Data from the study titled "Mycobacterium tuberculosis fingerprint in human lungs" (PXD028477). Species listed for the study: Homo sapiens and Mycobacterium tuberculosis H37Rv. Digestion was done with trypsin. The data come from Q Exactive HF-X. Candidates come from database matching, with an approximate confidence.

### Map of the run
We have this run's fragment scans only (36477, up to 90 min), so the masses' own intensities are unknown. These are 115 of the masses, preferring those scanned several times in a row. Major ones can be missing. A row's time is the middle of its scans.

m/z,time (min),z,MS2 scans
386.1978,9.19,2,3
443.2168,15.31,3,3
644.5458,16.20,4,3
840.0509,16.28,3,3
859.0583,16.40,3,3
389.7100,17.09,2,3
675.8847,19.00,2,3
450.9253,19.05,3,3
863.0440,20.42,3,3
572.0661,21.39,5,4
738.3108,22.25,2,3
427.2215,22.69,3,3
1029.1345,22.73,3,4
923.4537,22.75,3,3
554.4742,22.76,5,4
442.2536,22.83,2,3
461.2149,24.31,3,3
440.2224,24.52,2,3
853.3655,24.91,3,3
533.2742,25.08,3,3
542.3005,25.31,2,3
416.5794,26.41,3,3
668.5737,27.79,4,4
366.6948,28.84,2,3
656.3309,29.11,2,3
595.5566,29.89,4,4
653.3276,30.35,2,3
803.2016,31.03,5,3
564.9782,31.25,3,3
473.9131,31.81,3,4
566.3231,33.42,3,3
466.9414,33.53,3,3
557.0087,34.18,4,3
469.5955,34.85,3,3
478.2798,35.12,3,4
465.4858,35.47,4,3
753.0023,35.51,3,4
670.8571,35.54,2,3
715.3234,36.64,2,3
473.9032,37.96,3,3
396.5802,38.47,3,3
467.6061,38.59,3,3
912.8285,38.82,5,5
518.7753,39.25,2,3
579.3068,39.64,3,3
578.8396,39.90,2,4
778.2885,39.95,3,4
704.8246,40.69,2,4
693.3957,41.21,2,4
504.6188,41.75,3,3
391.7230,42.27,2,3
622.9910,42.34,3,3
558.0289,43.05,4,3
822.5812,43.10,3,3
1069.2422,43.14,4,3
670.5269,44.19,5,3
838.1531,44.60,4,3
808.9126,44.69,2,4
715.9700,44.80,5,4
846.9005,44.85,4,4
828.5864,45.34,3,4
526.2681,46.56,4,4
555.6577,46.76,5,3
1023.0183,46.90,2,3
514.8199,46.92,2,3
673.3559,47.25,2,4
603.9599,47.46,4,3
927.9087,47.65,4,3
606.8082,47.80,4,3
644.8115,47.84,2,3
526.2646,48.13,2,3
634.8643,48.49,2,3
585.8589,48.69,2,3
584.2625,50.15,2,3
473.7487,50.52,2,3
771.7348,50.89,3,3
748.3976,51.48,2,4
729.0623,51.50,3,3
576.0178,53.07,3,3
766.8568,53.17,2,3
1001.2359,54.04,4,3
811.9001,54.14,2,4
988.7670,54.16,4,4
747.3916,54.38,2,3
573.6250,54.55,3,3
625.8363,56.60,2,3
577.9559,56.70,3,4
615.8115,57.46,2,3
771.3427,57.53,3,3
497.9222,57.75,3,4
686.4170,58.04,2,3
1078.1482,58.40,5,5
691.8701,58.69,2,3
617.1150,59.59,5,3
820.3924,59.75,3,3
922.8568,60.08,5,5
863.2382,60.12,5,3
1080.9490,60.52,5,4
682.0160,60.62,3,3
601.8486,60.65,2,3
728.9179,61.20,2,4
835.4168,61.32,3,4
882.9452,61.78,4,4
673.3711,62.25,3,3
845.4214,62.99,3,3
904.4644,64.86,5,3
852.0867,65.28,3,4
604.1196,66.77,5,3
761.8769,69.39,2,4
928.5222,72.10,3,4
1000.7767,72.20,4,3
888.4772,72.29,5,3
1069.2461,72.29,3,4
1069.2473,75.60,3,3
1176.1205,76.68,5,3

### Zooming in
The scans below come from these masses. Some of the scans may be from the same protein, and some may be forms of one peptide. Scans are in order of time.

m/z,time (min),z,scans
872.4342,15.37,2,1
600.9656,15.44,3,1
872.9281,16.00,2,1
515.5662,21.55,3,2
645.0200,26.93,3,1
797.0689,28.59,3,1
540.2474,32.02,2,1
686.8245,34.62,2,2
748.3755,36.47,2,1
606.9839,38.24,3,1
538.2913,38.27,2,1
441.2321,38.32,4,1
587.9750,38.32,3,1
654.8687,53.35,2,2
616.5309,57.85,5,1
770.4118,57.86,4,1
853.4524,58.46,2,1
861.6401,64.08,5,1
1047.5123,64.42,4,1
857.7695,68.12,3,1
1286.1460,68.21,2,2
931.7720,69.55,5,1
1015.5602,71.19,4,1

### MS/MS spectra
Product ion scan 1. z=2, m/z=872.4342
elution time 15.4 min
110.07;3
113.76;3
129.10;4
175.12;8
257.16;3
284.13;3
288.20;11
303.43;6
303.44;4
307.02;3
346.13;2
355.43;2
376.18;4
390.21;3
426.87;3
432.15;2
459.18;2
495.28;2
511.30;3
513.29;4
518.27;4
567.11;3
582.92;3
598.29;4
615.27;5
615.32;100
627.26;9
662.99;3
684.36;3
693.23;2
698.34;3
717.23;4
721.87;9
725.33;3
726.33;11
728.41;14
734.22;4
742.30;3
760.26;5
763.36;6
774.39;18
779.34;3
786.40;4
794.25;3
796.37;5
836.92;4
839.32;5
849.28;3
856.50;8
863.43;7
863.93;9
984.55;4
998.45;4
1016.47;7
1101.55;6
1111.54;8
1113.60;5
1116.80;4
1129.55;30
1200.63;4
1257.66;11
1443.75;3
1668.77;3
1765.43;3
Peak assignments: 175.12 = y1, 257.16 = internal QK, 284.13 = b3-H2O, 390.21 = y3, 518.27 = y5, 598.29 = y6-NH3, 615.32 = y6, 684.36 = y13-H2O^2, 721.87 = y14^2, 728.41 = y7, 742.30 = b8-H2O, 786.40 = y15^2, 836.92 = y16^2, 856.50 = y8, 863.43 = prec-H2O^2, 863.93 = prec-NH3^2, 984.55 = y9, 998.45 = b10-H2O, 1016.47 = b10, 1101.55 = a11, 1111.54 = b11-H2O, 1113.60 = y10, 1129.55 = b11, 1200.63 = y11, 1257.66 = y12
Likeliest peptide: ATEGQGSEQKIPGATNR
P(correct): 99%

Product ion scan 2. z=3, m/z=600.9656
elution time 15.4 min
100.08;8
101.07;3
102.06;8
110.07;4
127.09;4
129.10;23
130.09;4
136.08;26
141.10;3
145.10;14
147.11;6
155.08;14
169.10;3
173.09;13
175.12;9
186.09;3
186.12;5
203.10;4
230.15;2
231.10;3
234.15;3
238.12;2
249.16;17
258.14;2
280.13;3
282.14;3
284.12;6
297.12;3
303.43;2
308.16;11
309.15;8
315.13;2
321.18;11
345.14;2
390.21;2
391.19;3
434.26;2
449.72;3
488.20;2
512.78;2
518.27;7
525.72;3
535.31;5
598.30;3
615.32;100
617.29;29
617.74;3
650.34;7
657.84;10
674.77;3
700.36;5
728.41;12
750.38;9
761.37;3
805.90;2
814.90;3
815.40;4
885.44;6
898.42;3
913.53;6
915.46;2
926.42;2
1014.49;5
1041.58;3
Relative to scan 1, this peptide measures about 57.02 Da heavier. Shared peaks include that scan's y1, y3, y5, y6 and y7. Shifted by that mass, divided by the ion's charge: that scan's y8 to 913.53, y9 to 1041.58, y14^2 to 750.38, y15^2 to 814.90.
Peak assignments: 101.07 = imm Q, 102.06 = imm E, 145.10 = a2, 155.08 = b2-H2O, 173.09 = b2, 175.12 = y1, 186.09 = internal GQ, 203.10 = internal TE-CO, 231.10 = internal TE, 284.12 = b3-H2O, 297.12 = internal EGQ-H2O, 308.16 = y6^2, 315.13 = internal EGQ, 345.14 = internal SEQ, 390.21 = y3, 512.78 = y9-NH3^2, 518.27 = y5, 598.30 = y6-NH3, 615.32 = y6, 657.84 = y12^2, 728.41 = y7, 750.38 = y14^2, 805.90 = y15-H2O^2, 814.90 = y15^2, 815.40 = y15^2 13C, 913.53 = y8, 1041.58 = y9
Likeliest peptide: ATEGQGSEQK[+57.0215]IPGATNR
P(correct): 90%

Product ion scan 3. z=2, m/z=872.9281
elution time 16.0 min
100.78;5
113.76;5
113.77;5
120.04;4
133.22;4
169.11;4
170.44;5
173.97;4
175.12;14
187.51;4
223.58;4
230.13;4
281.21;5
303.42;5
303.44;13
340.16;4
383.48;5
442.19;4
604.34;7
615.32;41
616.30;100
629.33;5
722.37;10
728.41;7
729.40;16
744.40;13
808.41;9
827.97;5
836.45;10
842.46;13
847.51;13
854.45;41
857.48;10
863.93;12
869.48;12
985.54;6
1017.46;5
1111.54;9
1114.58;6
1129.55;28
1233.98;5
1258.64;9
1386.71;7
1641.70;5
Against scan 1, the neutral mass is about 0.99 Da heavier. Shared peaks include scan 1's b11 and y1. Shifted by that mass: scan 1's y6 to 616.30, y7 to 729.40, y8 to 857.48, y9 to 985.54, y10 to 1114.58.
Peak assignments: 175.12 = y1, 442.19 = internal PGATN[+0.9840], 616.30 = y6, 722.37 = y14^2, 729.40 = y7, 857.48 = y8, 863.93 = prec-H2O^2, 985.54 = y9, 1111.54 = b11-H2O, 1114.58 = y10, 1129.55 = b11, 1258.64 = y12, 1386.71 = y13
Likeliest peptide: ATEGQGSEQKIPGATN[+0.9840]R
P(correct): 95%

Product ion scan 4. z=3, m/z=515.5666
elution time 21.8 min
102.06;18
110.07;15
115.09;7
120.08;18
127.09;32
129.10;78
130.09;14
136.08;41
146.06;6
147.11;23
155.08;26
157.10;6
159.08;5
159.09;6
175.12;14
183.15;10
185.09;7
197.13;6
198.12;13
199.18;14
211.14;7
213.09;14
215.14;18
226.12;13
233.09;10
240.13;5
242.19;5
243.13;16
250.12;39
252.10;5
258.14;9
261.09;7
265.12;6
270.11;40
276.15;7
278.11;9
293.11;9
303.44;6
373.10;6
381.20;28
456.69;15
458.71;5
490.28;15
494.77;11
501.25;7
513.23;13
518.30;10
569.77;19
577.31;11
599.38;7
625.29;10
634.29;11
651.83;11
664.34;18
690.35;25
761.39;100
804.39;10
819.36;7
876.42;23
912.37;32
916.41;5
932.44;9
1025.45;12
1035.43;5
Peak assignments: 102.06 = imm E, 129.10 = y1-H2O, 130.09 = y1-NH3, 136.08 = imm Y, 147.11 = y1, 250.12 = a2, 261.09 = b2-NH3, 278.11 = b2, 456.69 = y7^2, 513.23 = y8^2, 518.30 = y4, 569.77 = y9^2, 625.29 = y10-H2O^2, 634.29 = y10^2, 690.35 = y6, 912.37 = b7, 1025.45 = y8
Likeliest peptide: NYELLC[+119.0041]GDNTRK
P(correct): 90%

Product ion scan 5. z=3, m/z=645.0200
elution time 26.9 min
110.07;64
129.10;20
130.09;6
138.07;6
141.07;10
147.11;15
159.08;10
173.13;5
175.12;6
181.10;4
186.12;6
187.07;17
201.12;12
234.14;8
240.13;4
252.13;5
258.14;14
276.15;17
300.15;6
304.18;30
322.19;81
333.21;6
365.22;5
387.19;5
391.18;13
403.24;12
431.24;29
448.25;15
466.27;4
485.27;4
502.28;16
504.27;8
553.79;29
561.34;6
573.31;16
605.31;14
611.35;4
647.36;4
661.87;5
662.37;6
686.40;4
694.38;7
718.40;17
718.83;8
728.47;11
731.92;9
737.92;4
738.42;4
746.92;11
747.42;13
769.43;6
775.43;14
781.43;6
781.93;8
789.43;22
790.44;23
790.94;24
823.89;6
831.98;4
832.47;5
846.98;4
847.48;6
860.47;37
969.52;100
Peak assignments: none
Likeliest peptide: no reliable match

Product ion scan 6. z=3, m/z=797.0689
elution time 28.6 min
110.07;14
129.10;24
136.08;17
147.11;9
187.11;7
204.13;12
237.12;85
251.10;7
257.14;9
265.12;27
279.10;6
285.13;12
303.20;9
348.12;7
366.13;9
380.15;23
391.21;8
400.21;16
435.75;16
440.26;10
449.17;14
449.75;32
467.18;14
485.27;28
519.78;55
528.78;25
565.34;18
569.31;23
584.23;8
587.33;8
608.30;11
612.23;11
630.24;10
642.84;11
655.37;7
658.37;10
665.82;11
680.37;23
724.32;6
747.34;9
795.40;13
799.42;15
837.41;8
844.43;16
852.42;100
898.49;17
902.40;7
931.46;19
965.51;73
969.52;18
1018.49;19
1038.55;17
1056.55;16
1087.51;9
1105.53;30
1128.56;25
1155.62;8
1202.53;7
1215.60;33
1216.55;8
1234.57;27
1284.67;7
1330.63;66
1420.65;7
Peak assignments: 110.07 = imm H, 129.10 = y1-H2O, 147.11 = y1, 187.11 = y2-NH3, 204.13 = y2, 257.14 = internal FH-CO, 285.13 = internal FH, 303.20 = y3, 391.21 = b7-H2O^2, 400.21 = b7^2, 440.26 = y4, 449.75 = b8^2, 485.27 = b9^2, 519.78 = b10-H2O^2, 528.78 = b10^2, 569.31 = b11-H2O^2, 587.33 = y5, 642.84 = b12^2, 655.37 = b5, 658.37 = y6, 799.42 = b7, 844.43 = y8, 898.49 = b8, 931.46 = y9, 969.52 = b9, 1018.49 = y10, 1038.55 = b10-H2O, 1056.55 = b10, 1087.51 = y11-H2O, 1105.53 = y11, 1155.62 = b11, 1216.55 = y12-H2O, 1234.57 = y12, 1284.67 = b12
Likeliest peptide: LRHTFSGVASVESSSGEAFHVGK
P(correct): 99%

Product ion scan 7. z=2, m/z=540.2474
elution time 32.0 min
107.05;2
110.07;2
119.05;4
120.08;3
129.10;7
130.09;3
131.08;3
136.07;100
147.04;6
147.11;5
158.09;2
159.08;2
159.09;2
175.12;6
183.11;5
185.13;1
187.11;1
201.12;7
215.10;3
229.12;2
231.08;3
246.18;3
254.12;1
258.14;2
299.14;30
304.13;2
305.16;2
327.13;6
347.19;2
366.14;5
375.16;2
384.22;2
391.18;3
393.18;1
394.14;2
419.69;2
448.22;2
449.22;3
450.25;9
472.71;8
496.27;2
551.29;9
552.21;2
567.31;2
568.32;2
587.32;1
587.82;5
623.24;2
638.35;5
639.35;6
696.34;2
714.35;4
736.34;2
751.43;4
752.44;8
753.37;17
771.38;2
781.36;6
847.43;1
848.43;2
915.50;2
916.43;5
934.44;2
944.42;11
Peak assignments: none
Likeliest peptide: no confident match

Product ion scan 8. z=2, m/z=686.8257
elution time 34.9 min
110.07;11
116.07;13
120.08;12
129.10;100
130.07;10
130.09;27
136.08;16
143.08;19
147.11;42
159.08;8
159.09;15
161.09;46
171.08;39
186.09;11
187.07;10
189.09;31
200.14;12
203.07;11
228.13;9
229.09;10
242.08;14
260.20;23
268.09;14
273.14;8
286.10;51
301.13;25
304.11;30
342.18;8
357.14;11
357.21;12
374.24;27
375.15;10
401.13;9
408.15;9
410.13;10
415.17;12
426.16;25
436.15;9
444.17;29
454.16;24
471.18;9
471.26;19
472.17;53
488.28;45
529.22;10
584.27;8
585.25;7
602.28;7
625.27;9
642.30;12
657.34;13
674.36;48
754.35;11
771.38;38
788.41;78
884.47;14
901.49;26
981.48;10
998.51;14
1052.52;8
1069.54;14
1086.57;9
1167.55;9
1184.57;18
Peak assignments: none
Likeliest peptide: not identified

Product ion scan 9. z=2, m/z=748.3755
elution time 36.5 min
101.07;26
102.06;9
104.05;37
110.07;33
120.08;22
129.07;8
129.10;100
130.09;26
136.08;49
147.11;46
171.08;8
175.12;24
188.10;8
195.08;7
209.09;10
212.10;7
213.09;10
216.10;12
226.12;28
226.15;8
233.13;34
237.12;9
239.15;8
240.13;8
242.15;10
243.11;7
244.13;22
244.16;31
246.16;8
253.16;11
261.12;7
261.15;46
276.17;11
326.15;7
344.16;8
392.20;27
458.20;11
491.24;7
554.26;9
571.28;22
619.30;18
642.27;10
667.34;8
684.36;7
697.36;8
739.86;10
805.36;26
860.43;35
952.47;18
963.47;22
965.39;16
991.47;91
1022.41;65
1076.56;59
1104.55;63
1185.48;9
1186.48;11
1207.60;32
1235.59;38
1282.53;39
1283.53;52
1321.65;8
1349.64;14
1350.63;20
Peak assignments: 104.05 = imm M, 129.10 = y1-H2O, 130.09 = y1-NH3, 136.08 = imm Y, 147.11 = y1, 244.13 = y2-NH3, 253.16 = b2-NH3, 261.15 = y2, 392.20 = y3, 619.30 = y5-NH3, 697.36 = b5, 739.86 = prec-NH3^2, 860.43 = b6, 963.47 = a7, 991.47 = b7, 1076.56 = a8, 1104.55 = b8, 1207.60 = a9, 1235.59 = b9, 1321.65 = a10, 1349.64 = b10
Likeliest peptide: IRYYTYMIMNK
P(correct): 99%
Likely co-fragmented peptide: NTQNLLQM[+15.9949]PYGC[+57.0215]GEQNMAR/3 at m/z 747.67, with 175.12 = y1, 216.10 = b2, 246.16 = y2, 344.16 = b3, 458.20 = b4, 491.24 = y4, 571.28 = b5, 684.36 = b6, 805.36 = y7, 965.39 = y8, 1022.41 = y9, 1185.48 = y10, 1282.53 = y11

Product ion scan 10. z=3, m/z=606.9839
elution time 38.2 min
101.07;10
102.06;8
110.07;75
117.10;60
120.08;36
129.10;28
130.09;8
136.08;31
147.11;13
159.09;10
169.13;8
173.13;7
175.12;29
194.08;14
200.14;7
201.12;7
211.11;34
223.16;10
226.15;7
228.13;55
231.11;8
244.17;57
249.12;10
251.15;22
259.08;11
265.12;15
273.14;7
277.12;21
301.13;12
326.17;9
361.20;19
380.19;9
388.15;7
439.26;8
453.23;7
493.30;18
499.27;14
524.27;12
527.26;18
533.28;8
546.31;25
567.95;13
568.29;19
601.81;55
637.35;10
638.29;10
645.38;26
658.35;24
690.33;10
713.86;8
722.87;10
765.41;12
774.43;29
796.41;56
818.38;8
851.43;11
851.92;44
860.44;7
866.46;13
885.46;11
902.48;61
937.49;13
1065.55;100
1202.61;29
Peak assignments: 101.07 = imm Q, 102.06 = imm E, 110.07 = imm H, 120.08 = imm F, 136.08 = imm Y, 159.09 = imm W, 175.12 = y1, 200.14 = a2, 211.11 = b2-NH3, 223.16 = internal LH-CO, 228.13 = b2, 249.12 = internal FE-CO, 251.15 = internal LH, 273.14 = internal HY-CO, 277.12 = internal FE, 301.13 = internal HY, 361.20 = y2, 380.19 = internal ELH, 527.26 = internal FELH, 533.28 = y7^2, 546.31 = y3, 601.81 = y8^2, 645.38 = y4, 658.35 = y9^2, 713.86 = y10-H2O^2, 722.87 = y10^2, 774.43 = y5, 796.41 = y11^2, 851.43 = y12-H2O^2, 851.92 = y12-NH3^2, 860.44 = y12^2, 885.46 = y6-NH3, 902.48 = y6, 1065.55 = y7, 1202.61 = y8
Likeliest peptide: VQFELHYQEVK[+57.0215]WR
P(correct): 90%

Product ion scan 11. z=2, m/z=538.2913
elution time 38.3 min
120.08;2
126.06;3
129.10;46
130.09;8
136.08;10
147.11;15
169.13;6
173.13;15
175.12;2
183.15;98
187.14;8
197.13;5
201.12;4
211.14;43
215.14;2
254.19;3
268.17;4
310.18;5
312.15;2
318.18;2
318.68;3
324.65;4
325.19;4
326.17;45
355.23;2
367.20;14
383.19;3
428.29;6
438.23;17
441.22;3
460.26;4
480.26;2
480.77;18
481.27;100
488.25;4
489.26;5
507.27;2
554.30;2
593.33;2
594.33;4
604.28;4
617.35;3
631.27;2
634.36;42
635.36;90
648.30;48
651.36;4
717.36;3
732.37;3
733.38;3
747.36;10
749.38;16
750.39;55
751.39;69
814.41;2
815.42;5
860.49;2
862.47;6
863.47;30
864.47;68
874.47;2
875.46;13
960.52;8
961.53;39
Peak assignments: 173.13 = a2, 175.12 = y1, 201.12 = b2, 324.65 = y5^2, 428.29 = b4, 438.23 = y7^2, 631.27 = y5-NH3, 648.30 = y5, 747.36 = y6, 875.46 = y7
Likeliest peptide: TVKVPMMNR
P(correct): 45%

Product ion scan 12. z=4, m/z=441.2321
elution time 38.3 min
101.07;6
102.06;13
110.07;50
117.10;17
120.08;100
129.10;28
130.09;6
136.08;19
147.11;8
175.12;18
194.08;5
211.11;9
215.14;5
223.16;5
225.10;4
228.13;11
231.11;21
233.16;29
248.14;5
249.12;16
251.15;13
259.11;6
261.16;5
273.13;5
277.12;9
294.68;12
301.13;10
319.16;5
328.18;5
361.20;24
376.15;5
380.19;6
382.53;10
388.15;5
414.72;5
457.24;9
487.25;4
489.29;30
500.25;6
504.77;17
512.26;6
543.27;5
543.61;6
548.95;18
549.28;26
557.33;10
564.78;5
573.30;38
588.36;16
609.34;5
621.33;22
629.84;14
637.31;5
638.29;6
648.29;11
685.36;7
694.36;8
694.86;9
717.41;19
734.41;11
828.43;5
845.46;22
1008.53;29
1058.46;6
Compared with scan 10, the neutral mass is about 57.03 Da lighter. The peaks in common include that scan's b2, y1 and y2. Moved by the same mass: scan 10's y3 to 489.29, y4 to 588.36, y5 to 717.41, y6 to 845.46, y7 to 1008.53.
Peak assignments: 101.07 = imm Q, 102.06 = imm E, 110.07 = imm H, 120.08 = imm F, 136.08 = imm Y, 175.12 = y1, 211.11 = b2-NH3, 223.16 = internal LH-CO, 228.13 = b2, 249.12 = internal FE-CO, 251.15 = internal LH, 259.11 = internal FE-H2O, 273.13 = internal HY-CO, 277.12 = internal FE, 294.68 = y4^2, 301.13 = internal HY, 361.20 = y2, 380.19 = internal ELH, 382.53 = y8^3, 414.72 = y6-NH3^2, 489.29 = y3, 504.77 = y7^2, 512.26 = y11^3, 564.78 = y8-NH3^2, 573.30 = y8^2, 588.36 = y4, 621.33 = y9-NH3^2, 629.84 = y9^2, 637.31 = b10^2, 685.36 = y10-H2O^2, 694.36 = y10^2, 694.86 = y10^2 13C, 717.41 = y5, 828.43 = y6-NH3, 845.46 = y6, 1008.53 = y7
Likeliest peptide: VQFELHYQEVKWR
P(correct): 99%

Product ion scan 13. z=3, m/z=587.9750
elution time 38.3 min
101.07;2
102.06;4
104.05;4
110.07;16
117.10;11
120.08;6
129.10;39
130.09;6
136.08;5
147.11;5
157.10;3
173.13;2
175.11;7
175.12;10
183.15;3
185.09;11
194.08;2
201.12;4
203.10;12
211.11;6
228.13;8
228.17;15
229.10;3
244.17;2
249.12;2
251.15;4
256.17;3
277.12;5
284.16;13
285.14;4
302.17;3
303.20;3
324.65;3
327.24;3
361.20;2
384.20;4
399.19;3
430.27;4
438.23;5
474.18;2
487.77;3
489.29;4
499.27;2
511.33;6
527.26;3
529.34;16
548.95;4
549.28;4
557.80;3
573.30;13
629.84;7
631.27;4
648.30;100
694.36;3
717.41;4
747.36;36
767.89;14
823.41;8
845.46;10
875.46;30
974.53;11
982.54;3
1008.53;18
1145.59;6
The same neutral mass as scan 12, at another charge and at about the same time. Shared peaks include scan 12's y2, y3, y5, y6, y7, y8^2, y9^2 and y10^2.
Peak assignments: 101.07 = imm Q, 102.06 = imm E, 110.07 = imm H, 120.08 = imm F, 136.08 = imm Y, 175.12 = y1, 211.11 = b2-NH3, 228.13 = b2, 361.20 = y2, 489.29 = y3, 527.26 = internal FELH, 573.30 = y8^2, 629.84 = y9^2, 694.36 = y10^2, 717.41 = y5, 767.89 = y11^2, 823.41 = y12-NH3^2, 845.46 = y6, 1008.53 = y7, 1145.59 = y8
Likeliest peptide: VQFELHYQEVKWR
P(correct): 99%

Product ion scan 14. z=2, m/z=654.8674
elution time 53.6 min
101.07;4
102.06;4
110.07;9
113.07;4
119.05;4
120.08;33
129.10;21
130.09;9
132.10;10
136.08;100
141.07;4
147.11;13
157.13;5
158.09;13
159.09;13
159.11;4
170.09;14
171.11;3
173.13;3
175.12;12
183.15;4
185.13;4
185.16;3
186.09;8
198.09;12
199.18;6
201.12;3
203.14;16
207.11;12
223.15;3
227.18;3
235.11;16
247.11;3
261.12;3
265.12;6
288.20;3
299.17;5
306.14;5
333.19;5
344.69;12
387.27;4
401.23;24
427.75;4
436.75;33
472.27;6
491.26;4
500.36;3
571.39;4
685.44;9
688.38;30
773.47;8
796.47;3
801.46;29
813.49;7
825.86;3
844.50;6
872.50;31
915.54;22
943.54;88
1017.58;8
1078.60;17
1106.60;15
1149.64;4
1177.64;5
Peak assignments: 132.10 = y1, 136.08 = imm Y, 171.11 = internal VA, 173.13 = internal TV-CO, 185.13 = y2-H2O, 201.12 = internal TV, 203.14 = y2, 207.11 = internal AY-CO, 235.11 = internal AY, 247.11 = internal YT-H2O, 261.12 = internal PY, 265.12 = internal YT, 306.14 = internal AAY, 344.69 = b6^2, 401.23 = b7^2, 427.75 = b8-H2O^2, 436.75 = b8^2, 472.27 = b9^2, 688.38 = b6, 773.47 = a7, 801.46 = b7, 844.50 = a8, 872.50 = b8, 915.54 = a9, 943.54 = b9, 1078.60 = a10, 1106.60 = b10, 1149.64 = a11, 1177.64 = b11
Likeliest peptide: RPYTVAIAAYAL
P(correct): 99%

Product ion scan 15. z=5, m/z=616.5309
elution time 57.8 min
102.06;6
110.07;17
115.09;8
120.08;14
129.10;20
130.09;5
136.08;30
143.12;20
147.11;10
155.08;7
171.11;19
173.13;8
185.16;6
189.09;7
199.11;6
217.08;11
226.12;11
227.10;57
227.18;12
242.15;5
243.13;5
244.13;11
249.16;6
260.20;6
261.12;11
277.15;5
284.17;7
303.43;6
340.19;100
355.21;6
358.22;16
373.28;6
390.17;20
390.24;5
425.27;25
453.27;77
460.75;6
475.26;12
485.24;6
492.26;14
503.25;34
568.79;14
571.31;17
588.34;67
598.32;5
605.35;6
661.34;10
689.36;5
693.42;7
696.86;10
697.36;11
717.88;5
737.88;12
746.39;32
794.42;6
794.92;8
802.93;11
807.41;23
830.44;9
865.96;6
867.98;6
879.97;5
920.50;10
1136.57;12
Peak assignments: 102.06 = imm E, 110.07 = imm H, 129.10 = y1-H2O, 130.09 = y1-NH3, 143.12 = a2, 147.11 = y1, 171.11 = b2, 226.12 = internal PGA, 242.15 = b3, 284.17 = y2, 355.21 = y3, 460.75 = y8^2, 492.26 = y4, 568.79 = y10^2, 605.35 = y5, 689.36 = y13^2, 737.88 = y14^2, 746.39 = b14^2, 802.93 = b15^2, 807.41 = y7, 879.97 = b17^2, 920.50 = y8, 1136.57 = y10
Likeliest peptide: VAAALTK[+57.0215]AVEHLDDLPGALSELSDLHAHK
P(correct): 30%
Alternatives: VAAALTKAVEH[+57.0215]LDDLPGALSELSDLHAHK, 25%; VAAALTKAVE[+57.0215]HLDDLPGALSELSDLHAHK, 5%

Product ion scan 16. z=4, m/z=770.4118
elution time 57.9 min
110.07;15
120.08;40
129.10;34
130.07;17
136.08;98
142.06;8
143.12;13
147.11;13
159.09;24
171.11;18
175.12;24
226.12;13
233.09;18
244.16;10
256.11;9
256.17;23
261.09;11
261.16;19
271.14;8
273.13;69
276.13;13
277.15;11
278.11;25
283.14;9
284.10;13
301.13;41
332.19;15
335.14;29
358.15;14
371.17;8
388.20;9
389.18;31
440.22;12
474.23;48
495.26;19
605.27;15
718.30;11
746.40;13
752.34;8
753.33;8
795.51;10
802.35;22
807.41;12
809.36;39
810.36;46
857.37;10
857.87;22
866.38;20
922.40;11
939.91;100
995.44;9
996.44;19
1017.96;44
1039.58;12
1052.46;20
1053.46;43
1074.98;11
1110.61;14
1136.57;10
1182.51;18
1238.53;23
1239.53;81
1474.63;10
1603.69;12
Peak assignments: 110.07 = imm H, 129.10 = y1-H2O, 143.12 = a2, 147.11 = y1, 171.11 = b2, 746.40 = b14^2, 807.41 = y7, 1136.57 = y10
Likeliest peptide: VAAALTK[+57.0215]AVEHLDDLPGALSELSDLHAHK
P(correct): 15%
Alternatives: VAAALTKAVEH[+57.0215]LDDLPGALSELSDLHAHK, 15%

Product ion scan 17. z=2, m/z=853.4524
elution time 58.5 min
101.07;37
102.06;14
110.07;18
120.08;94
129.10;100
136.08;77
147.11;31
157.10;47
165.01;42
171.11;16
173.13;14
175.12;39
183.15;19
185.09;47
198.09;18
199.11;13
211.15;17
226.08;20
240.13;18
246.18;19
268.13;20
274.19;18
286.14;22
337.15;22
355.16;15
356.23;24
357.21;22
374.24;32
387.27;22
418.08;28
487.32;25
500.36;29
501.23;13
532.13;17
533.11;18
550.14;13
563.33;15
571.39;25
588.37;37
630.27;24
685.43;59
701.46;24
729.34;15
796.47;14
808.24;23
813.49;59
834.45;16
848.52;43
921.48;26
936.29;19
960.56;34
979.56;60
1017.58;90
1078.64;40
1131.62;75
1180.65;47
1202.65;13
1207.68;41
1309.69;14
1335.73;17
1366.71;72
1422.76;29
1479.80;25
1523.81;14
Peak assignments: none
Likeliest peptide: none found

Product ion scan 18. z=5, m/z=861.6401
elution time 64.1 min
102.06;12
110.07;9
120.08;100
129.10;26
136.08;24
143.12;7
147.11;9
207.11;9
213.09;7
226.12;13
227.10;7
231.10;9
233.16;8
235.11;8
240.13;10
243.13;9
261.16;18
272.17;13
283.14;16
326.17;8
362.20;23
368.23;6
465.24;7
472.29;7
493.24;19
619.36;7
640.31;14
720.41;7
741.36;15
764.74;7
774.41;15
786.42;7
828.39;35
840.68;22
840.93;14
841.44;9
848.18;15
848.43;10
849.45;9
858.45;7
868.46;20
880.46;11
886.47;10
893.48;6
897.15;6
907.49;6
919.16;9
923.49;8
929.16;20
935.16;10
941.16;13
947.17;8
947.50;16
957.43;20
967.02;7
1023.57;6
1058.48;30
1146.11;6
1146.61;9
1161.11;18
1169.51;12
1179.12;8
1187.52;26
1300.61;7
Peak assignments: 102.06 = imm E, 110.07 = imm H, 120.08 = b2-NH3^2, 129.10 = y1-H2O, 147.11 = y1, 207.11 = internal SF-CO, 213.09 = internal ET-H2O, 226.12 = internal PQ, 227.10 = internal EP, 231.10 = internal ET, 235.11 = internal SF, 243.13 = internal LE, 261.16 = y2, 283.14 = internal PQG, 362.20 = y3, 493.24 = y4, 640.31 = y5, 741.36 = y6, 828.39 = y7, 868.46 = b13^2, 886.47 = b21^3, 957.43 = y8, 1058.48 = y9, 1169.51 = y10-H2O, 1179.12 = b18-H2O^2, 1187.52 = y10, 1300.61 = y11
Likeliest peptide: VRPQQLVK[+162.0528]HLQMDIHIFEPQGISFLETESTFMTNK
P(correct): 25%

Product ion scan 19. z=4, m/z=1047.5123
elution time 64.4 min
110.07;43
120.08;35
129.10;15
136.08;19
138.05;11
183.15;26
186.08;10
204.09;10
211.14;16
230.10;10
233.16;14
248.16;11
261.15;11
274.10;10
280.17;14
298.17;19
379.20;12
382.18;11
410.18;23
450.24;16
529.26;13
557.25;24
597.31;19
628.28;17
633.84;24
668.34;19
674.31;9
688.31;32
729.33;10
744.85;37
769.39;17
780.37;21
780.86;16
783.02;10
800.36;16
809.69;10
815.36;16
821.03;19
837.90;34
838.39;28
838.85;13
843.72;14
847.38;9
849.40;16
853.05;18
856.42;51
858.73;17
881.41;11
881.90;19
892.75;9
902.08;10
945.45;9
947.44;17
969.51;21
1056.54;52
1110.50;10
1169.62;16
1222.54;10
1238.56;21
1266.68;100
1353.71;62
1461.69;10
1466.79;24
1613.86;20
Peak assignments: 110.07 = imm H, 120.08 = imm F, 129.10 = y1-H2O, 136.08 = imm Y, 186.08 = b2, 211.14 = internal PL, 248.16 = y2, 280.17 = internal LSP-H2O, 298.17 = internal LSP, 379.20 = y3, 382.18 = a4, 410.18 = b4, 450.24 = y4, 557.25 = b5, 597.31 = y5, 628.28 = b6, 633.84 = y12^2, 668.34 = y6, 688.31 = b12^2, 729.33 = b7, 744.85 = b13^2, 769.39 = y7, 780.37 = b14^2, 783.02 = b21^3, 800.36 = b8, 821.03 = b22^3, 856.42 = y8, 858.73 = b23^3, 881.41 = b16^2, 945.45 = b17^2, 947.44 = b9, 969.51 = y9, 1056.54 = y10, 1110.50 = b10, 1169.62 = y11, 1222.54 = b22-NH3^2, 1238.56 = b11, 1266.68 = y12, 1353.71 = y13, 1466.79 = y14, 1613.86 = y15
Likeliest peptide: ANSHFATAFYQHLADSKNNNDNIFLSPLSISTAFAMTK
P(correct): 99%

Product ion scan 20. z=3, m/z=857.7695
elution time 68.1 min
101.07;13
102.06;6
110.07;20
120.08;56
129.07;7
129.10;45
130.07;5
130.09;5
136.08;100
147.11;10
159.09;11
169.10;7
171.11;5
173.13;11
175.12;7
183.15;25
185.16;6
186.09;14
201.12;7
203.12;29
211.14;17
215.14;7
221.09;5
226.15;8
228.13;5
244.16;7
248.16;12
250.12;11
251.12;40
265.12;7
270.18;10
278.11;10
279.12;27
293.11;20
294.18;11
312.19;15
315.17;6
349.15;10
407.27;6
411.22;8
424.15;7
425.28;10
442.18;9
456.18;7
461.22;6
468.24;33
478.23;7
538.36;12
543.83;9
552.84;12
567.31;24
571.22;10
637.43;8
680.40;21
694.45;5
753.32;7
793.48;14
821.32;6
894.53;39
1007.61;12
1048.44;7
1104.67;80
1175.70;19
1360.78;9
Peak assignments: 101.07 = imm Q, 102.06 = imm E, 120.08 = imm F, 129.10 = y1-H2O, 130.09 = y1-NH3, 136.08 = imm Y, 147.11 = y1, 169.10 = internal AP, 173.13 = internal SI-CO, 183.15 = internal PL-CO, 186.09 = internal GQ, 201.12 = internal SI, 211.14 = internal PL, 215.14 = internal LT, 221.09 = internal YG, 228.13 = internal IN, 248.16 = y2, 250.12 = internal NY-CO, 251.12 = a2, 265.12 = internal YT, 270.18 = internal LVG, 278.11 = internal NY, 279.12 = b2, 293.11 = internal YE, 294.18 = internal PLT-H2O, 312.19 = internal PLT, 315.17 = internal SIN, 349.15 = internal YGQ, 411.22 = y3, 424.15 = internal MYE, 425.28 = internal PLTL, 442.18 = b3, 456.18 = internal YEY, 468.24 = y4, 478.23 = internal YSIN, 538.36 = internal PLTLL, 543.83 = y10-H2O^2, 552.84 = y10^2, 567.31 = y5, 571.22 = b4, 637.43 = internal PLTLLV, 680.40 = y6, 793.48 = y7, 821.32 = b6, 894.53 = y8, 1007.61 = y9, 1048.44 = b8, 1104.67 = y10, 1175.70 = y11, 1360.78 = y13
Likeliest peptide: FMYEYSINYGQAPLTLLVGYTK
P(correct): 99%

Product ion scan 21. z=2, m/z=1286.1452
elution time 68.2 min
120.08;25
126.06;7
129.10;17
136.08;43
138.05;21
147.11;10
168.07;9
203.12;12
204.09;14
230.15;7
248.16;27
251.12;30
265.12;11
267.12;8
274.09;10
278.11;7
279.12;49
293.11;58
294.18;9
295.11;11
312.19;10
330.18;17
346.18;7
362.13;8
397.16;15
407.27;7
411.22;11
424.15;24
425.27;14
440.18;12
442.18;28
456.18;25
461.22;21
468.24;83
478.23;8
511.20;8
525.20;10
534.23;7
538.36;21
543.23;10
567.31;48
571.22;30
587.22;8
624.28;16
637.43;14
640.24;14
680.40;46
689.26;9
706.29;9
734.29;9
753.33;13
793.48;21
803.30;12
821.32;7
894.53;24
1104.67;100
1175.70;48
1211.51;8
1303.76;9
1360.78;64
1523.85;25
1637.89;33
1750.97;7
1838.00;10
The same neutral mass as scan 20, at another charge and at about the same time. Recurring here: scan 20's y4, y5, y6, y7, y8, y10, y11 and y13.
Peak assignments: 120.08 = imm F, 129.10 = y1-H2O, 136.08 = imm Y, 147.11 = y1, 230.15 = y2-H2O, 248.16 = y2, 251.12 = a2, 265.12 = internal YT, 267.12 = internal MY-CO, 278.11 = internal NY, 279.12 = b2, 293.11 = internal YE, 294.18 = internal PLT-H2O, 295.11 = internal MY, 312.19 = internal PLT, 411.22 = y3, 424.15 = internal MYE, 425.27 = internal PLTL, 442.18 = b3, 456.18 = internal YEY, 468.24 = y4, 478.23 = internal YSIN, 538.36 = internal PLTLL, 543.23 = a4, 567.31 = y5, 571.22 = b4, 587.22 = internal MYEY, 637.43 = internal PLTLLV, 680.40 = y6, 706.29 = a5, 734.29 = b5, 793.48 = y7, 803.30 = b6-H2O, 821.32 = b6, 894.53 = y8, 1104.67 = y10, 1175.70 = y11, 1211.51 = b9, 1303.76 = y12, 1360.78 = y13, 1523.85 = y14, 1637.89 = y15, 1750.97 = y16, 1838.00 = y17
Likeliest peptide: FMYEYSINYGQAPLTLLVGYTK
P(correct): 99%

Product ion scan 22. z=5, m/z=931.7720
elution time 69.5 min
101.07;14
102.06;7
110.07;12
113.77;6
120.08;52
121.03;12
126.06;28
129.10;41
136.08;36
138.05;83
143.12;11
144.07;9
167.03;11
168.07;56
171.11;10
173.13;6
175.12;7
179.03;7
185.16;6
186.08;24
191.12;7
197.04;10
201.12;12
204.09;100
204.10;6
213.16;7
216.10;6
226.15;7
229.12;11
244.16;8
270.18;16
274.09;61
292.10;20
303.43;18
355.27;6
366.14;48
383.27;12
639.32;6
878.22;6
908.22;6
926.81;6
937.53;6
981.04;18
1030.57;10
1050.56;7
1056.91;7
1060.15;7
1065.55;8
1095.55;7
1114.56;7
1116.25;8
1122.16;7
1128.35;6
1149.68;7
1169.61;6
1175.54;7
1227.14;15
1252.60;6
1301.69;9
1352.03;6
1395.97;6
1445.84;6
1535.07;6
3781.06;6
Peak assignments: none
Likeliest peptide: unidentified

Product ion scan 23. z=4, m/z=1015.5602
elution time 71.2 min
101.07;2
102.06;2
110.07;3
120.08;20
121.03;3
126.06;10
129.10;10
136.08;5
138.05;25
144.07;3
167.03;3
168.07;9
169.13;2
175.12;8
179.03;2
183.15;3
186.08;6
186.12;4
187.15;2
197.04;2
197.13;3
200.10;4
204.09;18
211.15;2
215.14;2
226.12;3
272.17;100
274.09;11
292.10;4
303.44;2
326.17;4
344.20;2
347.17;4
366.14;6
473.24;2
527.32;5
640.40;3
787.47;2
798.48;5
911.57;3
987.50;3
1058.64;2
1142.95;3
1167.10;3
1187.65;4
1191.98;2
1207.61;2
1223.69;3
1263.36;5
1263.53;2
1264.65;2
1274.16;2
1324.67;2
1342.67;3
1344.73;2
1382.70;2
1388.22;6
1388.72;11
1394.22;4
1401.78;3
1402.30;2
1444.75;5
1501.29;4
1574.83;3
Peak assignments: 101.07 = imm Q, 110.07 = imm H, 120.08 = imm F, 136.08 = imm Y, 175.12 = y1, 183.15 = internal PL-CO, 186.12 = internal GK, 187.15 = a2, 197.13 = b2-H2O, 211.15 = internal PL, 215.14 = b2, 226.12 = internal QP, 272.17 = y2, 326.17 = internal PLD, 344.20 = b3-H2O, 473.24 = internal FPLD, 798.48 = y7, 911.57 = y8, 987.50 = b8, 1058.64 = y9, 1263.36 = b33^3, 1264.65 = b21-H2O^2, 1324.67 = b11-H2O, 1342.67 = b11, 1388.22 = b24^2, 1388.72 = b24^2 13C, 1444.75 = b25^2, 1501.29 = b26^2, 1574.83 = b27^2
Likeliest peptide: LTFPLDYHLNQPFIFVLRDTDTGALLFIGKILDPR
P(correct): 90%

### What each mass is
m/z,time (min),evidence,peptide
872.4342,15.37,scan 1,ATEGQGSEQKIPGATNR
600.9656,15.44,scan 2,ATEGQGSEQK[+57.0215]IPGATNR
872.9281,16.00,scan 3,ATEGQGSEQKIPGATN[+0.9840]R
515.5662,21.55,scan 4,NYELLC[+119.0041]GDNTRK
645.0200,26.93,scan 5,unknown
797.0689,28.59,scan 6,LRHTFSGVASVESSSGEAFHVGK
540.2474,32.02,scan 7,unknown
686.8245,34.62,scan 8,unknown
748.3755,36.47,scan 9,IRYYTYMIMNK
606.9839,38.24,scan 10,VQFELHYQEVK[+57.0215]WR
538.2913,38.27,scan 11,TVKVPMMNR (only a guess)
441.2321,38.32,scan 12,VQFELHYQEVKWR
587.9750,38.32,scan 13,VQFELHYQEVKWR
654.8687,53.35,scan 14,RPYTVAIAAYAL
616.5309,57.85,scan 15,VAAALTK[+57.0215]AVEHLDDLPGALSELSDLHAHK (only a guess)
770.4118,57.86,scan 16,VAAALTK[+57.0215]AVEHLDDLPGALSELSDLHAHK (only a guess)
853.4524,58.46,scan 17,unknown
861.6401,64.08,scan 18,VRPQQLVK[+162.0528]HLQMDIHIFEPQGISFLETESTFMTNK (only a guess)
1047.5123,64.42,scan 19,ANSHFATAFYQHLADSKNNNDNIFLSPLSISTAFAMTK
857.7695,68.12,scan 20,FMYEYSINYGQAPLTLLVGYTK
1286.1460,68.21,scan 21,FMYEYSINYGQAPLTLLVGYTK
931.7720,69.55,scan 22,unknown
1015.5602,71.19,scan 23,LTFPLDYHLNQPFIFVLRDTDTGALLFIGKILDPR